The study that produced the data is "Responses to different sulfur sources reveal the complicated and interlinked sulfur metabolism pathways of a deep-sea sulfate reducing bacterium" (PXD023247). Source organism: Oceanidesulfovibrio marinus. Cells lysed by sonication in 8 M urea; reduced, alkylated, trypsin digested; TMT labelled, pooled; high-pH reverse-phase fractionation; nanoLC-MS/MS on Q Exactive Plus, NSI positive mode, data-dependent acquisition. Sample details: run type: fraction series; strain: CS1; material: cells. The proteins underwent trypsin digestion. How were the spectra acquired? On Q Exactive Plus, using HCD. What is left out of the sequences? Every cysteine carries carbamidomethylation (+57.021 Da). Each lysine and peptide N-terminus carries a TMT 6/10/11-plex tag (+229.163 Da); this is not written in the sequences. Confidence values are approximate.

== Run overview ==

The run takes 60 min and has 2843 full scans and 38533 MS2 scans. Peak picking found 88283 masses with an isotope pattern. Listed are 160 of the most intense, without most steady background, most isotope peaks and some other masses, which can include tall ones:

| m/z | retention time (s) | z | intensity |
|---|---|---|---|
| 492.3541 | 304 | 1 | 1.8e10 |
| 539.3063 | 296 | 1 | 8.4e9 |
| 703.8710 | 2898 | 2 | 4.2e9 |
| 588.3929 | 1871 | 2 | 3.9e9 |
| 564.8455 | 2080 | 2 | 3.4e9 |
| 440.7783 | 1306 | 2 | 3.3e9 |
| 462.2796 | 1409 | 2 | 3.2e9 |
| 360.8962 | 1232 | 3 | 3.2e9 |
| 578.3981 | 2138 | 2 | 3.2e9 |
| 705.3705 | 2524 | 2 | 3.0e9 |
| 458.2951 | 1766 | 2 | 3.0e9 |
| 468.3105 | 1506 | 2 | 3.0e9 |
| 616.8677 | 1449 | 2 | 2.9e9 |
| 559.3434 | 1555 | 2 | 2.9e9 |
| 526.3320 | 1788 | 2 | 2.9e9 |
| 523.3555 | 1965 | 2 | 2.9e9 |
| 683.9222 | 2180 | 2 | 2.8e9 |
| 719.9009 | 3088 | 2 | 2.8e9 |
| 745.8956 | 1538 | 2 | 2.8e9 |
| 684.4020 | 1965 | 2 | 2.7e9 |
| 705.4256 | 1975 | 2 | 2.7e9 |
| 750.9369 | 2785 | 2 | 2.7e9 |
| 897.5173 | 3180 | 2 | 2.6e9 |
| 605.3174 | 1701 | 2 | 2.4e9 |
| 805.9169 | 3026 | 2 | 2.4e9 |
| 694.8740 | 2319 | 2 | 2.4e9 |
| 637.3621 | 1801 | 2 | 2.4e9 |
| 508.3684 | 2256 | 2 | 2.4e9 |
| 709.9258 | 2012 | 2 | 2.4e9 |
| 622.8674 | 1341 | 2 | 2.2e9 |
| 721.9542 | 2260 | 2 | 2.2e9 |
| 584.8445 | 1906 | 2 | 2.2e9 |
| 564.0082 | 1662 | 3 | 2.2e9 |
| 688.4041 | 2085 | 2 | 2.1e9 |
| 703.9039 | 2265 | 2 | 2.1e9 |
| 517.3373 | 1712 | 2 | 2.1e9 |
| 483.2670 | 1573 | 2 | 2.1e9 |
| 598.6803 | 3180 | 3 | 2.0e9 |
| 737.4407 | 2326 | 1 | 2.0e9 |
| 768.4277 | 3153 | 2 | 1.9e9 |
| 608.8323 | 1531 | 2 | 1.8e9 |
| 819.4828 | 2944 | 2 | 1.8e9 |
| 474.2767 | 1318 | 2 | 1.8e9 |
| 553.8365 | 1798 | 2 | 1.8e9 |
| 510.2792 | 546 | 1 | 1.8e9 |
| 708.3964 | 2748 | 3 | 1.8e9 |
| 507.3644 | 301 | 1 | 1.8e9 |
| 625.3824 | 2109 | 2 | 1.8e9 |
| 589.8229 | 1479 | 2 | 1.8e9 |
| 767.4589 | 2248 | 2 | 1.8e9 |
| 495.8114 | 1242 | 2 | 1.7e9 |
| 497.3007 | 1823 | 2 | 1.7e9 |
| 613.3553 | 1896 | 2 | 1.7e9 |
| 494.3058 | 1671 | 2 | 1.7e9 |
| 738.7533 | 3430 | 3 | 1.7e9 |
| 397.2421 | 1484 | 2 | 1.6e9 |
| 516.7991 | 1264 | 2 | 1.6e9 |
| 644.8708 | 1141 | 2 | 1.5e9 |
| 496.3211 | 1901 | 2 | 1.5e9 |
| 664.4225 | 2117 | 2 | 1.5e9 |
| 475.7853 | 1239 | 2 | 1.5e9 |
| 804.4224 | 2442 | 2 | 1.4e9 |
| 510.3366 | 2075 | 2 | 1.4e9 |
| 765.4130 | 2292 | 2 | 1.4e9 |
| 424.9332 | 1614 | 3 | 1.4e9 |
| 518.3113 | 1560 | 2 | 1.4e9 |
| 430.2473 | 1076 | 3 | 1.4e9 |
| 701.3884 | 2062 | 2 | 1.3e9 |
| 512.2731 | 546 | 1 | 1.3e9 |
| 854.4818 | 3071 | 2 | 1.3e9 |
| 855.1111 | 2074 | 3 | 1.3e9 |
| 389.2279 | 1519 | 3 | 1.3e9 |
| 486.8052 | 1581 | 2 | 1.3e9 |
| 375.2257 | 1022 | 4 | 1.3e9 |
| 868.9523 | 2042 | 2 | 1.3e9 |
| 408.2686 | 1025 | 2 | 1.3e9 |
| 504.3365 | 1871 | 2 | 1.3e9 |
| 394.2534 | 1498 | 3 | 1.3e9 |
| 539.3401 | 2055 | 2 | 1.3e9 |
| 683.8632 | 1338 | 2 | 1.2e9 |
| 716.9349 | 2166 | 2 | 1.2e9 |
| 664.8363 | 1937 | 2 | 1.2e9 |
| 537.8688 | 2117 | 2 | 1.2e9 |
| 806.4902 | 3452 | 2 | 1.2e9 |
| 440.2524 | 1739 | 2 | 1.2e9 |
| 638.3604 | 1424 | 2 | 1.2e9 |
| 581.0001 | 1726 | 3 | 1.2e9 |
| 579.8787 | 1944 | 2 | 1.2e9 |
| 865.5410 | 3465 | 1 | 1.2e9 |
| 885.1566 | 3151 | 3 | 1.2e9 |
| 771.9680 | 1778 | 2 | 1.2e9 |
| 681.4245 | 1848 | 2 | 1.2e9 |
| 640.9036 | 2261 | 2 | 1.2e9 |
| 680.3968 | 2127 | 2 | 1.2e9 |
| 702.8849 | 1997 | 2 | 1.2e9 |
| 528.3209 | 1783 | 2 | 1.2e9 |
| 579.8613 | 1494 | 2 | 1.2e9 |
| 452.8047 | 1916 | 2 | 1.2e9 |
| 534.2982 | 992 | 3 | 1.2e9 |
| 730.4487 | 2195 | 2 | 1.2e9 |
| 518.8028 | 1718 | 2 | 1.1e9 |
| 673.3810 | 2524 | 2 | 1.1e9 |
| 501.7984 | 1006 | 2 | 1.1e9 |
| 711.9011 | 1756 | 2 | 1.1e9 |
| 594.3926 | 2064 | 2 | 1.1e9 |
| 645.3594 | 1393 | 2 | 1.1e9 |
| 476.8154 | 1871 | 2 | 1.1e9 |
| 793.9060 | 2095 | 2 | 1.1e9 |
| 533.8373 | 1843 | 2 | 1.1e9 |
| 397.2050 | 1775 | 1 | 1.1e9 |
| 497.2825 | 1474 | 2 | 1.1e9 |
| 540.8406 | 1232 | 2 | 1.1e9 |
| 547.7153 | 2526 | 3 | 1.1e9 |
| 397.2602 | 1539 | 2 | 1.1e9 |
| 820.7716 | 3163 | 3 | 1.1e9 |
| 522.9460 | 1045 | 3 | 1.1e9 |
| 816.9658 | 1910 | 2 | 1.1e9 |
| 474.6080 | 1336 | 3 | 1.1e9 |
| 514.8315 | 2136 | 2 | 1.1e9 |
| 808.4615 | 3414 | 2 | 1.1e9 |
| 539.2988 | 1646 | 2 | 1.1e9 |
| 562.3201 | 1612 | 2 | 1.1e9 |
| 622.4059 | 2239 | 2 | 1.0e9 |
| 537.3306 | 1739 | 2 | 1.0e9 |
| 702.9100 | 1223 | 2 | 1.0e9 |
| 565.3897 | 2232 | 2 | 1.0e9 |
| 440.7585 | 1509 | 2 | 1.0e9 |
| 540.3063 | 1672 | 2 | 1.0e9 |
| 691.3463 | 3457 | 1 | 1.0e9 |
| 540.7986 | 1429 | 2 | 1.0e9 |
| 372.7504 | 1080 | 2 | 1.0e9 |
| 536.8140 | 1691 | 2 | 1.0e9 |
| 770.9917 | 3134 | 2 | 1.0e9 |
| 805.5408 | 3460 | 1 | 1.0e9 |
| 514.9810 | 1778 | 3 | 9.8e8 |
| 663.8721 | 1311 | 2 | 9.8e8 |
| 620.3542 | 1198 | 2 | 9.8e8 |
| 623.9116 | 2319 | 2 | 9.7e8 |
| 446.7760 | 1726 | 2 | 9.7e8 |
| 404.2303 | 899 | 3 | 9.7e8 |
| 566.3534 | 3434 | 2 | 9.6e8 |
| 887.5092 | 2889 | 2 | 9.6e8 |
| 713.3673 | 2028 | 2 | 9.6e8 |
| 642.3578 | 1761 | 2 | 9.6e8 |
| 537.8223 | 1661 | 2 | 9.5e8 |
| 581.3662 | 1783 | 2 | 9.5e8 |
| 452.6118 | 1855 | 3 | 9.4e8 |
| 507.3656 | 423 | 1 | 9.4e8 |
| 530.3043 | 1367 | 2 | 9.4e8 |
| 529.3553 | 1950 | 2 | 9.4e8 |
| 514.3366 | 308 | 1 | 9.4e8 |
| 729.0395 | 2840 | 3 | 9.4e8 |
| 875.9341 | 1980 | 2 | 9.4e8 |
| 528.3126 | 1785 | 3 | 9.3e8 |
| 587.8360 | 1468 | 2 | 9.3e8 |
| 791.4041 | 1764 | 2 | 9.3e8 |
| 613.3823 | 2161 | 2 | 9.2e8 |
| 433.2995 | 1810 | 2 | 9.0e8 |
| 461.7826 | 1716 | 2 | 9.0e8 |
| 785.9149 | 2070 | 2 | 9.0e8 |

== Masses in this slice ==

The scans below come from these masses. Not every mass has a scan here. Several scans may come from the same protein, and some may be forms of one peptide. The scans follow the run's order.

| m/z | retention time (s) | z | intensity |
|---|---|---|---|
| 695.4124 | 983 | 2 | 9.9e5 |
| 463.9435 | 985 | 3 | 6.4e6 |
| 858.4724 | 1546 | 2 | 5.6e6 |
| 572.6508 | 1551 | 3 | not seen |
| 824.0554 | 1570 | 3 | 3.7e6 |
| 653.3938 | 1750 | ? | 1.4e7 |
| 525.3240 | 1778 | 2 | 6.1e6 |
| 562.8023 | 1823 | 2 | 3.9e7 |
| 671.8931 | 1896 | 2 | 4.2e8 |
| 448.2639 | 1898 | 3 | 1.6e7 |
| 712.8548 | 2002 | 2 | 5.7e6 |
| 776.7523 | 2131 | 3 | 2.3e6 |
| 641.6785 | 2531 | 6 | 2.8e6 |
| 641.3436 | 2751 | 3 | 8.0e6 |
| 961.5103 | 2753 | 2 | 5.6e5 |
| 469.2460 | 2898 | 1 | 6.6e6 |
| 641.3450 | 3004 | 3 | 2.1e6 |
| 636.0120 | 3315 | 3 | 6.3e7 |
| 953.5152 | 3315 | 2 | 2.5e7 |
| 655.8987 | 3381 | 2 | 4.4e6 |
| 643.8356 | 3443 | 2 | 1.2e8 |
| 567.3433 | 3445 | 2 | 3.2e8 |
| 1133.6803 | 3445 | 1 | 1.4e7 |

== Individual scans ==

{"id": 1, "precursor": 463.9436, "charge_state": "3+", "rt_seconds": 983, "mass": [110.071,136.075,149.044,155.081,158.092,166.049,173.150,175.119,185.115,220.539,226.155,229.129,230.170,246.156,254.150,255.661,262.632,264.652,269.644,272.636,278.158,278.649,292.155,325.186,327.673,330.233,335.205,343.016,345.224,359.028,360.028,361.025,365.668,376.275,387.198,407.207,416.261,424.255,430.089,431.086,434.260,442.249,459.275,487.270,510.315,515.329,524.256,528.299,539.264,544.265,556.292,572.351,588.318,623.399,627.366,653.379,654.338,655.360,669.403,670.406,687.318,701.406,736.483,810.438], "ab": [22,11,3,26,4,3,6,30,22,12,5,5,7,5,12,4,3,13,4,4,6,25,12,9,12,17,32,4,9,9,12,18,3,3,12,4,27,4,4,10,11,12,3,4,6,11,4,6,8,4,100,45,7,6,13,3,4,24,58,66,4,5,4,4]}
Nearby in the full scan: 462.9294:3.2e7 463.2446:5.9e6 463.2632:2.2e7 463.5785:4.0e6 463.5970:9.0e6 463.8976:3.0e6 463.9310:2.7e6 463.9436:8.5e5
Possible peptides: {"ESHAILHVVR": "good"}
Assignments: 175.119 y_1; 510.315 y_4; 255.661 y_4++; 623.399 y_5; 736.483 y_6; 292.155 b_3++; 654.338 b_4; 327.673 b_4++; 158.092 y_1-NH3; 110.071 imm. H; 230.170 cleaved tag

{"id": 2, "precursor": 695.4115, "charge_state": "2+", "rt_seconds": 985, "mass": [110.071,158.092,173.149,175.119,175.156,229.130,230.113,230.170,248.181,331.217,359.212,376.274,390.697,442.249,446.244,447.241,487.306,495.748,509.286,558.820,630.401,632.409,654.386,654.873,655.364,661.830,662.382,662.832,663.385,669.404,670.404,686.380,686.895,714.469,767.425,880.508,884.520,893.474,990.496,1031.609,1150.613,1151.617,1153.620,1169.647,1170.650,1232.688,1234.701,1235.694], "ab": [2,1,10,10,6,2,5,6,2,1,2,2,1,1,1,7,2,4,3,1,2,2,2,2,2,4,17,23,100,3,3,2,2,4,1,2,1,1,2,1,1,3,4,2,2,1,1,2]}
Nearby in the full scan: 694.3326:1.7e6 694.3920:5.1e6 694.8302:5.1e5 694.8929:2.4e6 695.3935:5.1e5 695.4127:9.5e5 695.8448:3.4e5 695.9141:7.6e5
Possible peptides: {"ESHAILHVVR": "good"}
Assignments: 175.119 y_1; 1031.609 y_9; 359.212 b_1; 446.244 b_2; 767.425 b_5; 880.508 b_6; 509.286 b_7++; 558.820 b_8++; 158.092 y_1-NH3; 331.217 a_1; 686.895 prec-NH3++; 110.071 imm. H; 230.170 cleaved tag

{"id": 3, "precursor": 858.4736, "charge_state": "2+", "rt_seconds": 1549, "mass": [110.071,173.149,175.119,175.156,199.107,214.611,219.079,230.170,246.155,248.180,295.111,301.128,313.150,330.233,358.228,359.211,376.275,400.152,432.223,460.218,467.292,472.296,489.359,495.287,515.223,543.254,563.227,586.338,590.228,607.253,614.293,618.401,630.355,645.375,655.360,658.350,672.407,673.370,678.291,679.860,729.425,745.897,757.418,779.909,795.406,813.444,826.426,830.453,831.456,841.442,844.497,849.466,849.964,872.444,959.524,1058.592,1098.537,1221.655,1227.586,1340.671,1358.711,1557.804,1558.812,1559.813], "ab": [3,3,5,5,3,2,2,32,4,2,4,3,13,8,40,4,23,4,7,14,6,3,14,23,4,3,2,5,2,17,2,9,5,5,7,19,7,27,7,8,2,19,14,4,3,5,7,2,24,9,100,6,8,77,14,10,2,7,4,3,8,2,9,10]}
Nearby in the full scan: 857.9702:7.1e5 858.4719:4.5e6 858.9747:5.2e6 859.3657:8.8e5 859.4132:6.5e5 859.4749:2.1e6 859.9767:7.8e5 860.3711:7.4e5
Possible peptides: {"QHYVDPEELK": "firm"}
Assignments: 376.275 y_1; 489.359 y_2; 618.401 y_3; 844.497 y_5; 959.524 y_6; 1058.592 y_7; 1221.655 y_8; 1358.711 y_9; 679.860 y_9++; 358.228 b_1; 495.287 b_2; 658.350 b_3; 757.418 b_4; 872.444 b_5; 1098.537 b_7; 1227.586 b_8; 614.293 b_8++; 1340.671 b_9; 330.233 a_1; 467.292 a_2; 630.355 a_3; 729.425 a_4; 849.466 prec-H2O++; 849.964 prec-NH3++; 301.128 int. HY; 515.223 int. HYVD; 110.071 imm. H; 230.170 cleaved tag

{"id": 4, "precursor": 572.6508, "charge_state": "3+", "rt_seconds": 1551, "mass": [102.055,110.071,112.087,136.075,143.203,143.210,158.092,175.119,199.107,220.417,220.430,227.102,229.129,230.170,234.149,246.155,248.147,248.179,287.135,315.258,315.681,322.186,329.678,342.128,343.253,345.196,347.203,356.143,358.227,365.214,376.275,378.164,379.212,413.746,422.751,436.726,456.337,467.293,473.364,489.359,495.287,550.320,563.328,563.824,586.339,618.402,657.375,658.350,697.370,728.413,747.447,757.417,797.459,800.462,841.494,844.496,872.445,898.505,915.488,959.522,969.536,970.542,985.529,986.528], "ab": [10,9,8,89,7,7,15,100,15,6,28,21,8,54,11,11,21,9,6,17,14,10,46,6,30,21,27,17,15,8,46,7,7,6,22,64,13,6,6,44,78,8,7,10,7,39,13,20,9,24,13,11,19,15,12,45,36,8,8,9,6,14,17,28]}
The same neutral mass as scan 3, in a different charge state and at about the same time. Shared peaks include scan 3's b_3, b_4, b_5, y_1, y_2, y_3, y_5 and y_6.
Possible peptides: {"QHYVDPEELK": "firm"}
Assignments: 376.275 y_1; 489.359 y_2; 618.402 y_3; 747.447 y_4; 844.496 y_5; 422.751 y_5++; 959.522 y_6; 358.227 b_1; 495.287 b_2; 248.147 b_2++; 658.350 b_3; 329.678 b_3++; 757.417 b_4; 379.212 b_4++; 872.445 b_5; 436.726 b_5++; 413.746 y_5-H2O++; 467.293 a_2; 199.107 int. PE-CO; 227.102 int. PE; 342.128 int. DPE; 356.143 int. PEE; 378.164 int. YVD; 102.055 imm. E; 110.071 imm. H; 136.075 imm. Y; 230.170 cleaved tag
Further peaks fit a co-eluting peptide: IIDPETAR, 2+, precursor 572.33. Ions: 175.119 y_1; 246.155 y_2; 347.203 y_3; 456.337 b_2; 797.459 b_5; 898.505 b_6; 969.536 b_7

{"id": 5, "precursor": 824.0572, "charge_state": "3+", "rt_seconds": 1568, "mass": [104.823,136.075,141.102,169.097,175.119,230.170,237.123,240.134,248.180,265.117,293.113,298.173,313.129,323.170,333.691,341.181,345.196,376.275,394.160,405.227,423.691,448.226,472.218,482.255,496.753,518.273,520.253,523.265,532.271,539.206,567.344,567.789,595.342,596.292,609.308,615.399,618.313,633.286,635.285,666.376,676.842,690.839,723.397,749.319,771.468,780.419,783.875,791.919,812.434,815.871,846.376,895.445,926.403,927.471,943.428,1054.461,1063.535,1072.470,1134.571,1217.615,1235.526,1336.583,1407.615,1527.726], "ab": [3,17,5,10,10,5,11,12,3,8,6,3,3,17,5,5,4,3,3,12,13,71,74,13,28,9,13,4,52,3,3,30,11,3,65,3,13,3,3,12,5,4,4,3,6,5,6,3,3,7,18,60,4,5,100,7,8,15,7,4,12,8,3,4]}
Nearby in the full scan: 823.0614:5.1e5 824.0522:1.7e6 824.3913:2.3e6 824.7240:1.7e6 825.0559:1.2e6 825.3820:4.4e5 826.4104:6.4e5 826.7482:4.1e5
Possible peptides: {"DHIAGGDPAATYEPPNDDMVR": "firm"}
Assignments: 175.119 y_1; 405.227 y_3; 520.253 y_4; 635.285 y_5; 749.319 y_6; 846.376 y_7; 423.691 y_7++; 943.428 y_8; 472.218 y_8++; 1072.470 y_9; 1235.526 y_10; 1336.583 y_11; 1407.615 y_12; 345.196 b_1; 482.255 b_2; 595.342 b_3; 298.173 b_3++; 666.376 b_4; 333.691 b_4++; 723.397 b_5; 780.419 b_6; 895.445 b_7; 448.226 b_7++; 496.753 b_8++; 1063.535 b_9; 532.271 b_9++; 1134.571 b_10; 567.789 b_10++; 618.313 b_11++; 1527.726 b_13; 926.403 y_8-NH3; 1054.461 y_9-H2O; 523.265 b_9-H2O++; 1217.615 b_11-H2O; 609.308 b_11-H2O++; 690.839 b_12-H2O++; 567.344 a_3; 141.102 int. PA-CO; 169.097 int. PA; 237.123 int. TY-CO; 240.134 int. PAA; 265.117 int. TY; 293.113 int. YE; 341.181 int. PAAT; 394.160 int. TYE; 539.206 int. PPNDD; 633.286 int. PAATYE; 136.075 imm. Y; 230.170 cleaved tag

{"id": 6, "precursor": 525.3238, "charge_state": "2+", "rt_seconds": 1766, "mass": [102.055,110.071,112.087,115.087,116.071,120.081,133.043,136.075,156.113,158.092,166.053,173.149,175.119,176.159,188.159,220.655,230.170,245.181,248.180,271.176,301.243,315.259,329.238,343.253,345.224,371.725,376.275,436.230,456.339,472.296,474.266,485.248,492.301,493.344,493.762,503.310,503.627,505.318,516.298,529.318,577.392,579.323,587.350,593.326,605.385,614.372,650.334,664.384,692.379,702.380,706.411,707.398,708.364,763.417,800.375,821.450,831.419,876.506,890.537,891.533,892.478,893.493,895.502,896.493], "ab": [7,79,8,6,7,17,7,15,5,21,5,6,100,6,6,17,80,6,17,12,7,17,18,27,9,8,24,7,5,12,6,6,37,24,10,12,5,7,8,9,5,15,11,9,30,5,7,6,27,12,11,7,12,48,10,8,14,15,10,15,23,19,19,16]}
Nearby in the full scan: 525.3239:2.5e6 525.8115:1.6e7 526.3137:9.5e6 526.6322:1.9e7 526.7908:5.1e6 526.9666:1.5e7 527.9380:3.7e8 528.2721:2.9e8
Possible peptides: no confident match
Seems to contain ions of: LEGYALR, 2+, precursor 525.81. Ions: 175.119 y_1; 472.296 b_2; 529.318 b_3; 579.323 y_5; 692.379 b_4; 708.364 y_6; 763.417 b_5; 876.506 b_6

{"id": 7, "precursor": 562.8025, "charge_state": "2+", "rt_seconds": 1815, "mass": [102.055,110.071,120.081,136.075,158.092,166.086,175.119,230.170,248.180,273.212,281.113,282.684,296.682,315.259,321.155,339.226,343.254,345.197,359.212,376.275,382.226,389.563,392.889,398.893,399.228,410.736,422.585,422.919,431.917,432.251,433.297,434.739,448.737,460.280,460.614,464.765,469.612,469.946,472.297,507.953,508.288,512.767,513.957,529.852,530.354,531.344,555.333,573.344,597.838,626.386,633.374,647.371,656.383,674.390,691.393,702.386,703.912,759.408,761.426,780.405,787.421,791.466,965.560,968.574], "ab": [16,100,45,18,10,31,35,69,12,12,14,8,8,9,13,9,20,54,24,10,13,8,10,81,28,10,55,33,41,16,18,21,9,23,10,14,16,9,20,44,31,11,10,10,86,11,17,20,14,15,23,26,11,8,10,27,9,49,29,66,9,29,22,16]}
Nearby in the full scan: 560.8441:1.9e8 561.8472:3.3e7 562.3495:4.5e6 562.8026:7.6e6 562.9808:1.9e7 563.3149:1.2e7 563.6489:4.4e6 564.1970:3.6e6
Possible peptides: {"DPLTMYR": "good"}
Assignments: 175.119 y_1; 780.405 y_6; 345.197 b_1; 555.333 b_3; 656.383 b_4; 787.421 b_5; 158.092 y_1-NH3; 321.155 y_2-NH3; 136.075 imm. Y; 230.170 cleaved tag

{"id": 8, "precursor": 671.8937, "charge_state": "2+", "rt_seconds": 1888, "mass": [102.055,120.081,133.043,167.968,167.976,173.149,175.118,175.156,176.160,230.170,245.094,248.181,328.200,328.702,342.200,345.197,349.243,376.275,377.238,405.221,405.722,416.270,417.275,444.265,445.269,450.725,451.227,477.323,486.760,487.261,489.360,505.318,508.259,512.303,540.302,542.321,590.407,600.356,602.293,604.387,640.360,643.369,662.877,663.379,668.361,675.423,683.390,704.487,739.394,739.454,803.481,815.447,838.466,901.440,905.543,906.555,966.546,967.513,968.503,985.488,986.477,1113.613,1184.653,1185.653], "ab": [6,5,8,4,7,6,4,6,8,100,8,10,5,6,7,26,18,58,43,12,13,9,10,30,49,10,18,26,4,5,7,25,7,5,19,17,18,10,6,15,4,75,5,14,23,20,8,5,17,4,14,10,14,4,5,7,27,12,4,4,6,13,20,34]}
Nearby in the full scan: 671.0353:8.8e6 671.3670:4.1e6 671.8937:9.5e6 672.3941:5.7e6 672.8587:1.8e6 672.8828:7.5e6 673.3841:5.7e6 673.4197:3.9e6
Possible peptides: {"FYQAVEK": "firm"}
Assignments: 376.275 y_1; 505.318 y_2; 604.387 y_3; 675.423 y_4; 803.481 y_5; 966.546 y_6; 377.238 b_1; 540.302 b_2; 668.361 b_3; 739.394 b_4; 838.466 b_5; 967.513 b_6; 349.243 a_1; 512.303 a_2; 640.360 a_3; 663.379 prec-NH3++; 102.055 imm. E; 120.081 imm. F; 230.170 cleaved tag

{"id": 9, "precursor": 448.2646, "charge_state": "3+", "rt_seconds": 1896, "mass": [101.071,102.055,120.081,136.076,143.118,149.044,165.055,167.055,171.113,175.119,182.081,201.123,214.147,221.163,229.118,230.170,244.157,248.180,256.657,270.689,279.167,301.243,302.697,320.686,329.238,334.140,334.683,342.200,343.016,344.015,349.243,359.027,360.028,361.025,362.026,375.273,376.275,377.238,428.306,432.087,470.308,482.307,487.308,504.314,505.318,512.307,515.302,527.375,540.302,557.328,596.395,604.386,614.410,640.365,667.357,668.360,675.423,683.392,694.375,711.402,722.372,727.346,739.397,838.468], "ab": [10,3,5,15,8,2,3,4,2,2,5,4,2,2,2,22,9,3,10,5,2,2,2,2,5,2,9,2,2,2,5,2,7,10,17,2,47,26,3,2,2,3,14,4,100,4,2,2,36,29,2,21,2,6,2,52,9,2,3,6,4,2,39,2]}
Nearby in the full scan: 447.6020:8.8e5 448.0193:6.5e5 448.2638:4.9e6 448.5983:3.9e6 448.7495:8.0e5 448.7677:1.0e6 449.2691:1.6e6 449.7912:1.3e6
Same neutral mass as scan 8, in a different charge state and at about the same time. Recurring here: scan 8's b_2, b_3, b_4, b_5, y_1, y_2, y_3 and y_4.
Possible peptides: {"FYQAVEK": "firm"}
Assignments: 376.275 y_1; 505.318 y_2; 604.386 y_3; 302.697 y_3++; 675.423 y_4; 377.238 b_1; 540.302 b_2; 668.360 b_3; 739.397 b_4; 838.468 b_5; 487.308 y_2-H2O; 244.157 y_2-H2O++; 722.372 b_4-NH3; 349.243 a_1; 512.307 a_2; 640.365 a_3; 711.402 a_4; 143.118 int. AV-CO; 171.113 int. AV; 201.123 int. VE-CO; 229.118 int. VE; 101.071 imm. Q; 102.055 imm. E; 120.081 imm. F; 136.076 imm. Y; 230.170 cleaved tag

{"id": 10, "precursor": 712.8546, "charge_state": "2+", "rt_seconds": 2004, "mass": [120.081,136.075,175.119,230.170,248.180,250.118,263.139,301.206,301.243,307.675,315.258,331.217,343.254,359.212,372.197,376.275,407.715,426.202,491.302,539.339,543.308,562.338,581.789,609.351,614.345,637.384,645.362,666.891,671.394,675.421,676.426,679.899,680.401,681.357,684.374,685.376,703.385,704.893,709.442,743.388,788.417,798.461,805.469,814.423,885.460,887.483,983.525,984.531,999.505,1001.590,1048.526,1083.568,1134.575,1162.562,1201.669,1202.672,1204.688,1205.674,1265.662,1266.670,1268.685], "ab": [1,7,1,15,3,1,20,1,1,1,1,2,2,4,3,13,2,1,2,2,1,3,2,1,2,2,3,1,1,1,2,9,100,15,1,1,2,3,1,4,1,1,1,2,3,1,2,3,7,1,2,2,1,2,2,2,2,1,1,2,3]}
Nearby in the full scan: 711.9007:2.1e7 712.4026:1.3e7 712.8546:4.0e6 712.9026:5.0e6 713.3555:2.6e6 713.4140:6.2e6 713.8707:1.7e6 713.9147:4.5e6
Possible peptides: {"AQNAEAANYPF": "firm"}
Assignments: 263.139 y_2; 426.202 y_3; 301.206 b_1; 543.308 b_3; 614.345 b_4; 743.388 b_5; 814.423 b_6; 885.460 b_7; 999.505 b_8; 1162.562 b_9; 1134.575 a_9; 120.081 imm. F; 136.075 imm. Y; 230.170 cleaved tag

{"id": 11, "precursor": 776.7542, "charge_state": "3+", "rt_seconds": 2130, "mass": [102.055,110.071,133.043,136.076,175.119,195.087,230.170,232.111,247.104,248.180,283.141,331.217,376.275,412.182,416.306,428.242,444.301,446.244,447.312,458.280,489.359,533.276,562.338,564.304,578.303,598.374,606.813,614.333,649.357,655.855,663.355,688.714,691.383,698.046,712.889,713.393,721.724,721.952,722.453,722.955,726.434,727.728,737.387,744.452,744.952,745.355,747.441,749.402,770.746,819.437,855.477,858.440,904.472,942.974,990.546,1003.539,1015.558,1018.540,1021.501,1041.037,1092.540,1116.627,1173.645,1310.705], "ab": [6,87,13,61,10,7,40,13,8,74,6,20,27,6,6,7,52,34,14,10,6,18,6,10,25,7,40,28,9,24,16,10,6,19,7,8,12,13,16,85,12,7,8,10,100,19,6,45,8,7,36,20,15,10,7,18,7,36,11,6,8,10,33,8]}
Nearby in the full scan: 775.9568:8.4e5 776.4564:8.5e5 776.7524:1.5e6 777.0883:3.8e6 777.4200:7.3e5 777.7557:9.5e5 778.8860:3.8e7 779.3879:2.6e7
Possible peptides: none found

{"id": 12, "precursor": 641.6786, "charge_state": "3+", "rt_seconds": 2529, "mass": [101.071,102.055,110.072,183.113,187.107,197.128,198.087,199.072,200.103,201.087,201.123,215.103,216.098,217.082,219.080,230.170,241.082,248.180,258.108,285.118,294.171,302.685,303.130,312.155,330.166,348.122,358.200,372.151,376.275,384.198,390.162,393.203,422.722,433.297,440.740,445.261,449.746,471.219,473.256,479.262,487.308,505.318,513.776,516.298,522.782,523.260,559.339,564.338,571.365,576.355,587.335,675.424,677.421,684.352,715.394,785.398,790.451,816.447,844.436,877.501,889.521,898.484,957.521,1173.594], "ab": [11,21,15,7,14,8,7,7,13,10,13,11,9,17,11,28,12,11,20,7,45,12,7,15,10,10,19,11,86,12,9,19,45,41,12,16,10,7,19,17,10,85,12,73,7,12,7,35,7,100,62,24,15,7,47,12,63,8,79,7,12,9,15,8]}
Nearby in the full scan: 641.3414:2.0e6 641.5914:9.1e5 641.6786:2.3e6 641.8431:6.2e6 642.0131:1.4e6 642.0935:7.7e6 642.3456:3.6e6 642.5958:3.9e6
Possible peptides: {"GADPNTLM[Oxidation]AEIMGK picked at isotope +1": "firm"}
Assignments: 376.275 y_1; 433.297 y_2; 564.338 y_3; 677.421 y_4; 877.501 y_6; 473.256 b_3; 684.352 b_5; 785.398 b_6; 898.484 b_7; 445.261 a_3; 102.055 imm. E; 230.170 cleaved tag

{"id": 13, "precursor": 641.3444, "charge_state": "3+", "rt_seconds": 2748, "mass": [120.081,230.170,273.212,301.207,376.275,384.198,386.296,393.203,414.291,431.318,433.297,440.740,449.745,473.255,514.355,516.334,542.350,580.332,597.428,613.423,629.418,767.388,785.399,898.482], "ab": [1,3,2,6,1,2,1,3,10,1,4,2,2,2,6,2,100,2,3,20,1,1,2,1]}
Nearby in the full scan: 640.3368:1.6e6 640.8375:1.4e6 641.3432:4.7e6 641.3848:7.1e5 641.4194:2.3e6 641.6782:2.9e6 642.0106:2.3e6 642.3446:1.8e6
Possible peptides: {"GADPNTLMAEIM[Oxidation]GK": "good"}
Assignments: 376.275 y_1; 433.297 y_2; 580.332 y_3; 473.255 b_3; 785.399 b_6; 898.482 b_7; 516.334 y_3-CH4SO; 629.418 y_4-CH4SO; 767.388 b_6-H2O; 230.170 cleaved tag

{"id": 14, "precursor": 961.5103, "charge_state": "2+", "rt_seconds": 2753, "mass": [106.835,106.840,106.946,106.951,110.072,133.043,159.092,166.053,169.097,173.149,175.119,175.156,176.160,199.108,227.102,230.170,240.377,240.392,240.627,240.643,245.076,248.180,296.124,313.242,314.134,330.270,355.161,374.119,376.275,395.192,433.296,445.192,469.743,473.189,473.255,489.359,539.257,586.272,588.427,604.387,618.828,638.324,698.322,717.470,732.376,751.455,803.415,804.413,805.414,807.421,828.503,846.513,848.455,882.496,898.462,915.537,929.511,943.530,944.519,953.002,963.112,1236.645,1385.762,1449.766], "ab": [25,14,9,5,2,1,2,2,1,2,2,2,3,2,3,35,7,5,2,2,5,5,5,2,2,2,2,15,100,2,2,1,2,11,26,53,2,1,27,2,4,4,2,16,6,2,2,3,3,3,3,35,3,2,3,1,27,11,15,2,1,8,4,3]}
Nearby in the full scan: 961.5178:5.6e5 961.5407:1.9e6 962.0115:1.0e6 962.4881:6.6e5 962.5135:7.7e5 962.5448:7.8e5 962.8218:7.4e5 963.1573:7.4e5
Possible peptides: {"GADPNTLM[Oxidation]AEIMGK": "tentative", "GADPNTLMAEIM[Oxidation]GK": "speculative"}
Same sequence; the site is what is uncertain.
Assignments for the leading candidate: 376.275 y_1; 433.296 y_2; 1449.766 y_11; 473.255 b_3; 1385.762 y_11-CH4SO; 929.511 prec-CH4SO++; 953.002 prec-NH3++; 230.170 cleaved tag

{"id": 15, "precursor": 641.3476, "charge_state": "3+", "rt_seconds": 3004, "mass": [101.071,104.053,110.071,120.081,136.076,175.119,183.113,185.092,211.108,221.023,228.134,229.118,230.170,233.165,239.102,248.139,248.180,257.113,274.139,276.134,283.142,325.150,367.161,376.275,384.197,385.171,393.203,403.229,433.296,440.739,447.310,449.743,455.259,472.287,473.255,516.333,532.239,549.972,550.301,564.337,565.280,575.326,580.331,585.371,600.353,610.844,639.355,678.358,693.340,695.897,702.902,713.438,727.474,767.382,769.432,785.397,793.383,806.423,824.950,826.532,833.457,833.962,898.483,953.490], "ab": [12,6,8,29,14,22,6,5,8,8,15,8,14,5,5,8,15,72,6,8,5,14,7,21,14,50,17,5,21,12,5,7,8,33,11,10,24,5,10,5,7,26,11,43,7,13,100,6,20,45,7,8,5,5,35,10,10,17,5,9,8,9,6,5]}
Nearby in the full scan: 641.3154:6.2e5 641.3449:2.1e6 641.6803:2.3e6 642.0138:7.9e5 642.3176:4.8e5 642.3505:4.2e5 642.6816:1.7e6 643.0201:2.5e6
The same precursor as scan 13, but 4 min later. A modification may sit on another residue here, which would move the fragments between the two sites. The peaks in common include that scan's b_3, b_6, b_7, y_1 and y_2.
Possible peptides: {"GADPNTLM[Oxidation]AEIMGK": "tentative", "GADPNTLMAEIM[Oxidation]GK": "tentative"}
Same sequence; the site is what is uncertain.
Assignments for the leading candidate: 376.275 y_1; 433.296 y_2; 564.337 y_3; 473.255 b_3; 785.397 b_6; 898.483 b_7; 767.382 b_6-H2O; 104.053 imm. M; 230.170 cleaved tag

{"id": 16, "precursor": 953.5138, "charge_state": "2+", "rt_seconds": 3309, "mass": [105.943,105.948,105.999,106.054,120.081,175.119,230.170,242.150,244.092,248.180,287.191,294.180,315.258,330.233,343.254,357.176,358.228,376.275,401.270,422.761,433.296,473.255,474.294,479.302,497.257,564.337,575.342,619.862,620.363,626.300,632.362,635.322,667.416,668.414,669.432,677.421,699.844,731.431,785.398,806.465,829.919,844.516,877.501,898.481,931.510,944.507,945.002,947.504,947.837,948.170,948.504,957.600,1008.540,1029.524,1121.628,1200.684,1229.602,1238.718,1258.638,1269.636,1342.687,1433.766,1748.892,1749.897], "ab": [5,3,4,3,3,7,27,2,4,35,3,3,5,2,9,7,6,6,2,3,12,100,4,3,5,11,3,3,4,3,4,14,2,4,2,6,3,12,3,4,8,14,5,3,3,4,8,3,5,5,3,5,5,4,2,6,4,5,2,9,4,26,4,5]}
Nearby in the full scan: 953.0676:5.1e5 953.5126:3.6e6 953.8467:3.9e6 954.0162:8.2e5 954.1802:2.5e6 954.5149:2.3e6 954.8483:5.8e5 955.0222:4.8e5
Against scan 13, the neutral mass is about 16.00 Da lighter. Recurring here: scan 13's b_3, b_6, b_7, y_1 and y_2. Moved by the same mass: scan 13's y_3 to 564.337.
Possible peptides: {"GADPNTLMAEIMGK": "firm"}
Assignments: 376.275 y_1; 433.296 y_2; 564.337 y_3; 677.421 y_4; 806.465 y_5; 877.501 y_6; 1008.540 y_7; 1121.628 y_8; 1433.766 y_11; 287.191 b_1; 358.228 b_2; 473.255 b_3; 785.398 b_6; 898.481 b_7; 1029.524 b_8; 1229.602 b_10; 1342.687 b_11; 330.233 a_2; 944.507 prec-H2O++; 945.002 prec-NH3++; 230.170 cleaved tag

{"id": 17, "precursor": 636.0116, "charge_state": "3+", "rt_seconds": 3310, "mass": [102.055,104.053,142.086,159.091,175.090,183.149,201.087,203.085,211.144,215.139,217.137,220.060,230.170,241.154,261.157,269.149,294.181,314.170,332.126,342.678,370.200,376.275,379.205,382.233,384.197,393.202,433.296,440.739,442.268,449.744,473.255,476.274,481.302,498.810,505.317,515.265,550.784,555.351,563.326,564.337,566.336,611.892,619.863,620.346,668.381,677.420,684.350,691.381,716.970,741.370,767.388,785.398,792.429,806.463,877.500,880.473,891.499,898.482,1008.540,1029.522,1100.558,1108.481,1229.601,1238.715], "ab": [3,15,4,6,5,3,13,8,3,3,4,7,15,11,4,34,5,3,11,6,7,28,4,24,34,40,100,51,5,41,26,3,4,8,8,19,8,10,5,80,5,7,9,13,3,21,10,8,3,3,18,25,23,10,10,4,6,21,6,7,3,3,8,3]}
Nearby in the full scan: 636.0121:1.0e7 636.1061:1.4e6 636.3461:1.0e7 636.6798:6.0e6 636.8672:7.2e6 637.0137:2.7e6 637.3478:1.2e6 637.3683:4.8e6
Same neutral mass as scan 16, at another charge and at about the same time. Shared peaks include scan 16's b_10, y_1, y_2, y_3, y_4, y_5, y_6 and y_7.
Possible peptides: {"GADPNTLMAEIMGK": "firm"}
Assignments: 376.275 y_1; 433.296 y_2; 564.337 y_3; 677.420 y_4; 806.463 y_5; 877.500 y_6; 1008.540 y_7; 473.255 b_3; 684.350 b_5; 785.398 b_6; 898.482 b_7; 1029.522 b_8; 1100.558 b_9; 1229.601 b_10; 767.388 b_6-H2O; 880.473 b_7-H2O; 175.090 int. MA-CO; 201.087 int. AE; 203.085 int. MA; 215.139 int. TL; 314.170 int. AEI; 332.126 int. MAE; 102.055 imm. E; 104.053 imm. M; 230.170 cleaved tag

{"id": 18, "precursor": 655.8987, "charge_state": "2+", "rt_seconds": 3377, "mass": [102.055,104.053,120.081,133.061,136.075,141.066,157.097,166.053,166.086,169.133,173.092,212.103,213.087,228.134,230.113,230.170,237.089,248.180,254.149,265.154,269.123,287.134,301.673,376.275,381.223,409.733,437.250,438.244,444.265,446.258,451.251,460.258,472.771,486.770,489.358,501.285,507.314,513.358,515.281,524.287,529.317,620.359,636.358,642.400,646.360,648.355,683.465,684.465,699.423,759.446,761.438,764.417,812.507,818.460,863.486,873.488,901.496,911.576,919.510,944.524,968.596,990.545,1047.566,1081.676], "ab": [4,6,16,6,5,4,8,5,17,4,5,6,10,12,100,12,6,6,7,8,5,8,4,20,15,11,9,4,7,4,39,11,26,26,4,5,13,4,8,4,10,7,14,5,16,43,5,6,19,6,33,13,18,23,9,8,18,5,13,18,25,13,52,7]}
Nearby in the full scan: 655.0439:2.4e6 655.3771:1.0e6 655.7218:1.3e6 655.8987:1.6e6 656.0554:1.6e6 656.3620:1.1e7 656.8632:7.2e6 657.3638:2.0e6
Possible peptides: {"ALDIGIVGLPN": "firm"}
Assignments: 133.061 y_1; 230.113 y_2; 529.317 b_3; 642.400 b_4; 699.423 b_5; 812.507 b_6; 911.576 b_7; 968.596 b_8; 1081.676 b_9; 212.103 y_2-H2O; 213.087 y_2-NH3; 230.170 cleaved tag

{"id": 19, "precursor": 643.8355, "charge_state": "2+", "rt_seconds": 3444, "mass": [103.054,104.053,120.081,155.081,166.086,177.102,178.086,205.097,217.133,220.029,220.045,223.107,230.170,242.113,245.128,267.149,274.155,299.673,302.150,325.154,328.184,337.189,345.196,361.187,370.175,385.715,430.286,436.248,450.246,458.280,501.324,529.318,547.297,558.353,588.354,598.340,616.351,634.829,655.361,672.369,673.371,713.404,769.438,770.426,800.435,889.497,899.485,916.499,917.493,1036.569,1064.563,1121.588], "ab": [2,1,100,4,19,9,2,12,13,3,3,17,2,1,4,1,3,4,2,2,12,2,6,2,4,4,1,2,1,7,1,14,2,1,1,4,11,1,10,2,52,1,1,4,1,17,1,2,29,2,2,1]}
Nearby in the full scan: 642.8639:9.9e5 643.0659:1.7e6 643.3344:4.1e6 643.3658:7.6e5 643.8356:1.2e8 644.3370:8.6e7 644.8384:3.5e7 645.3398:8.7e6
Possible peptides: no confident match

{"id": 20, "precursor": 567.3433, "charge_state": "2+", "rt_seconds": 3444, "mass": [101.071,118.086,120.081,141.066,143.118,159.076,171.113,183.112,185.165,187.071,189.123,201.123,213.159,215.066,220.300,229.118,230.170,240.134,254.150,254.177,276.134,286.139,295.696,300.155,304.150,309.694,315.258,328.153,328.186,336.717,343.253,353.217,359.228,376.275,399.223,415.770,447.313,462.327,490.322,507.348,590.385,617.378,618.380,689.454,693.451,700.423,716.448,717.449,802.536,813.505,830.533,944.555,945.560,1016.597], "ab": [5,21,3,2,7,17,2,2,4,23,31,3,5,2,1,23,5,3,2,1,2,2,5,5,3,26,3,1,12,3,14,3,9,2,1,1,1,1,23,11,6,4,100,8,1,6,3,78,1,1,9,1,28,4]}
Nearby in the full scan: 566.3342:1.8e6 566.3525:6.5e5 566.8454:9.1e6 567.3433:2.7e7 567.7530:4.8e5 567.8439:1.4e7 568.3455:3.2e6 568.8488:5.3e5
Possible peptides: {"LFQVLDAV": "firm"}
Assignments: 118.086 y_1; 189.123 y_2; 304.150 y_3; 343.253 b_1; 490.322 b_2; 618.380 b_3; 717.449 b_4; 830.533 b_5; 945.560 b_6; 1016.597 b_7; 171.113 y_2-H2O; 286.139 y_3-H2O; 399.223 y_4-H2O; 700.423 b_4-NH3; 813.505 b_5-NH3; 315.258 a_1; 462.327 a_2; 590.385 a_3; 689.454 a_4; 802.536 a_5; 159.076 int. DA-CO; 185.165 int. VL-CO; 187.071 int. DA; 201.123 int. LD-CO; 213.159 int. VL; 229.118 int. LD; 276.134 int. FQ; 300.155 int. LDA; 328.186 int. VLD; 101.071 imm. Q; 120.081 imm. F; 230.170 cleaved tag

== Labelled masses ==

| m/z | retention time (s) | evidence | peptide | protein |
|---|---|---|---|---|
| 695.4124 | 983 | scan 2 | ESHAILHVVR | ychF |
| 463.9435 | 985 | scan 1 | ESHAILHVVR | ychF |
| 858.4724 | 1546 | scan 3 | QHYVDPEELK | Thiamine pyrophosphate-dependent dehydrogenase E1 component subunit alpha (A0ABX6NJI5) |
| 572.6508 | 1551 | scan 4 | QHYVDPEELK | Thiamine pyrophosphate-dependent dehydrogenase E1 component subunit alpha (A0ABX6NJI5) |
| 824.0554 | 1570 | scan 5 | DHIAGGDPAATYEPPNDDMVR | ychF |
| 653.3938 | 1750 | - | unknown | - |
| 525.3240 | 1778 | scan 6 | unknown | - |
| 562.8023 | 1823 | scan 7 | DPLTMYR | Thiamine pyrophosphate-dependent dehydrogenase E1 component subunit alpha (A0ABX6NJI5) |
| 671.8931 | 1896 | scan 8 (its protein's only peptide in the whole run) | FYQAVEK | DUF1737 domain-containing protein (A0A6P1ZC29) (rests on one peptide) |
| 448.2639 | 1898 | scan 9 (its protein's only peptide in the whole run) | FYQAVEK | DUF1737 domain-containing protein (A0A6P1ZC29) (rests on one peptide) |
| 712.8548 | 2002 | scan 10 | AQNAEAANYPF | ychF |
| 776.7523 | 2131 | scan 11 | unknown | - |
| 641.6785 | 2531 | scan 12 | GADPNTLM[Oxidation]AEIMGK picked at isotope +1 | Thiamine pyrophosphate-dependent dehydrogenase E1 component subunit alpha (A0ABX6NJI5) |
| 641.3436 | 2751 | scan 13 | GADPNTLMAEIM[Oxidation]GK | Thiamine pyrophosphate-dependent dehydrogenase E1 component subunit alpha (A0ABX6NJI5) |
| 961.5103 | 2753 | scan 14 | GADPNTLM[Oxidation]AEIMGK (only a guess) | Thiamine pyrophosphate-dependent dehydrogenase E1 component subunit alpha (A0ABX6NJI5), if the peptide is right |
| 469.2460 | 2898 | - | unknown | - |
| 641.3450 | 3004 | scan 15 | GADPNTLM[Oxidation]AEIMGK (site uncertain) | Thiamine pyrophosphate-dependent dehydrogenase E1 component subunit alpha (A0ABX6NJI5) |
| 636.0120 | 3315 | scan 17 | GADPNTLMAEIMGK | Thiamine pyrophosphate-dependent dehydrogenase E1 component subunit alpha (A0ABX6NJI5) |
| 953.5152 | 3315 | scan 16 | GADPNTLMAEIMGK | Thiamine pyrophosphate-dependent dehydrogenase E1 component subunit alpha (A0ABX6NJI5) |
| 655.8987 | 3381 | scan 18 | ALDIGIVGLPN | ychF |
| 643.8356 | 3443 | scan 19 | unknown | - |
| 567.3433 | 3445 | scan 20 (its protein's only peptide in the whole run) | LFQVLDAV | Aminotransferase class V-fold PLP-dependent enzyme (A0A6P1ZHF9) (rests on one peptide) |
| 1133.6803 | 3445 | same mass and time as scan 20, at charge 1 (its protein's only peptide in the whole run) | LFQVLDAV | Aminotransferase class V-fold PLP-dependent enzyme (A0A6P1ZHF9) (rests on one peptide) |

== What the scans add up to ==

- Scans 1, 2, 5, 10 and 18: 4 peptides of Ribosome-binding ATPase YchF (ychF, A0A6P1ZN81). These scans cover residues 2-12, 25-35, 97-106 and 169-189 of its 364 residues.
- Scans 3, 4, 7, 12, 13, 15, 16 and 17: 3 peptides of Thiamine pyrophosphate-dependent dehydrogenase E1 component subunit alpha (E8L03_18790, A0ABX6NJI5). These scans cover residues 77-90, 251-260 and 266-272 of its 327 residues. Scan 14 may belong here too.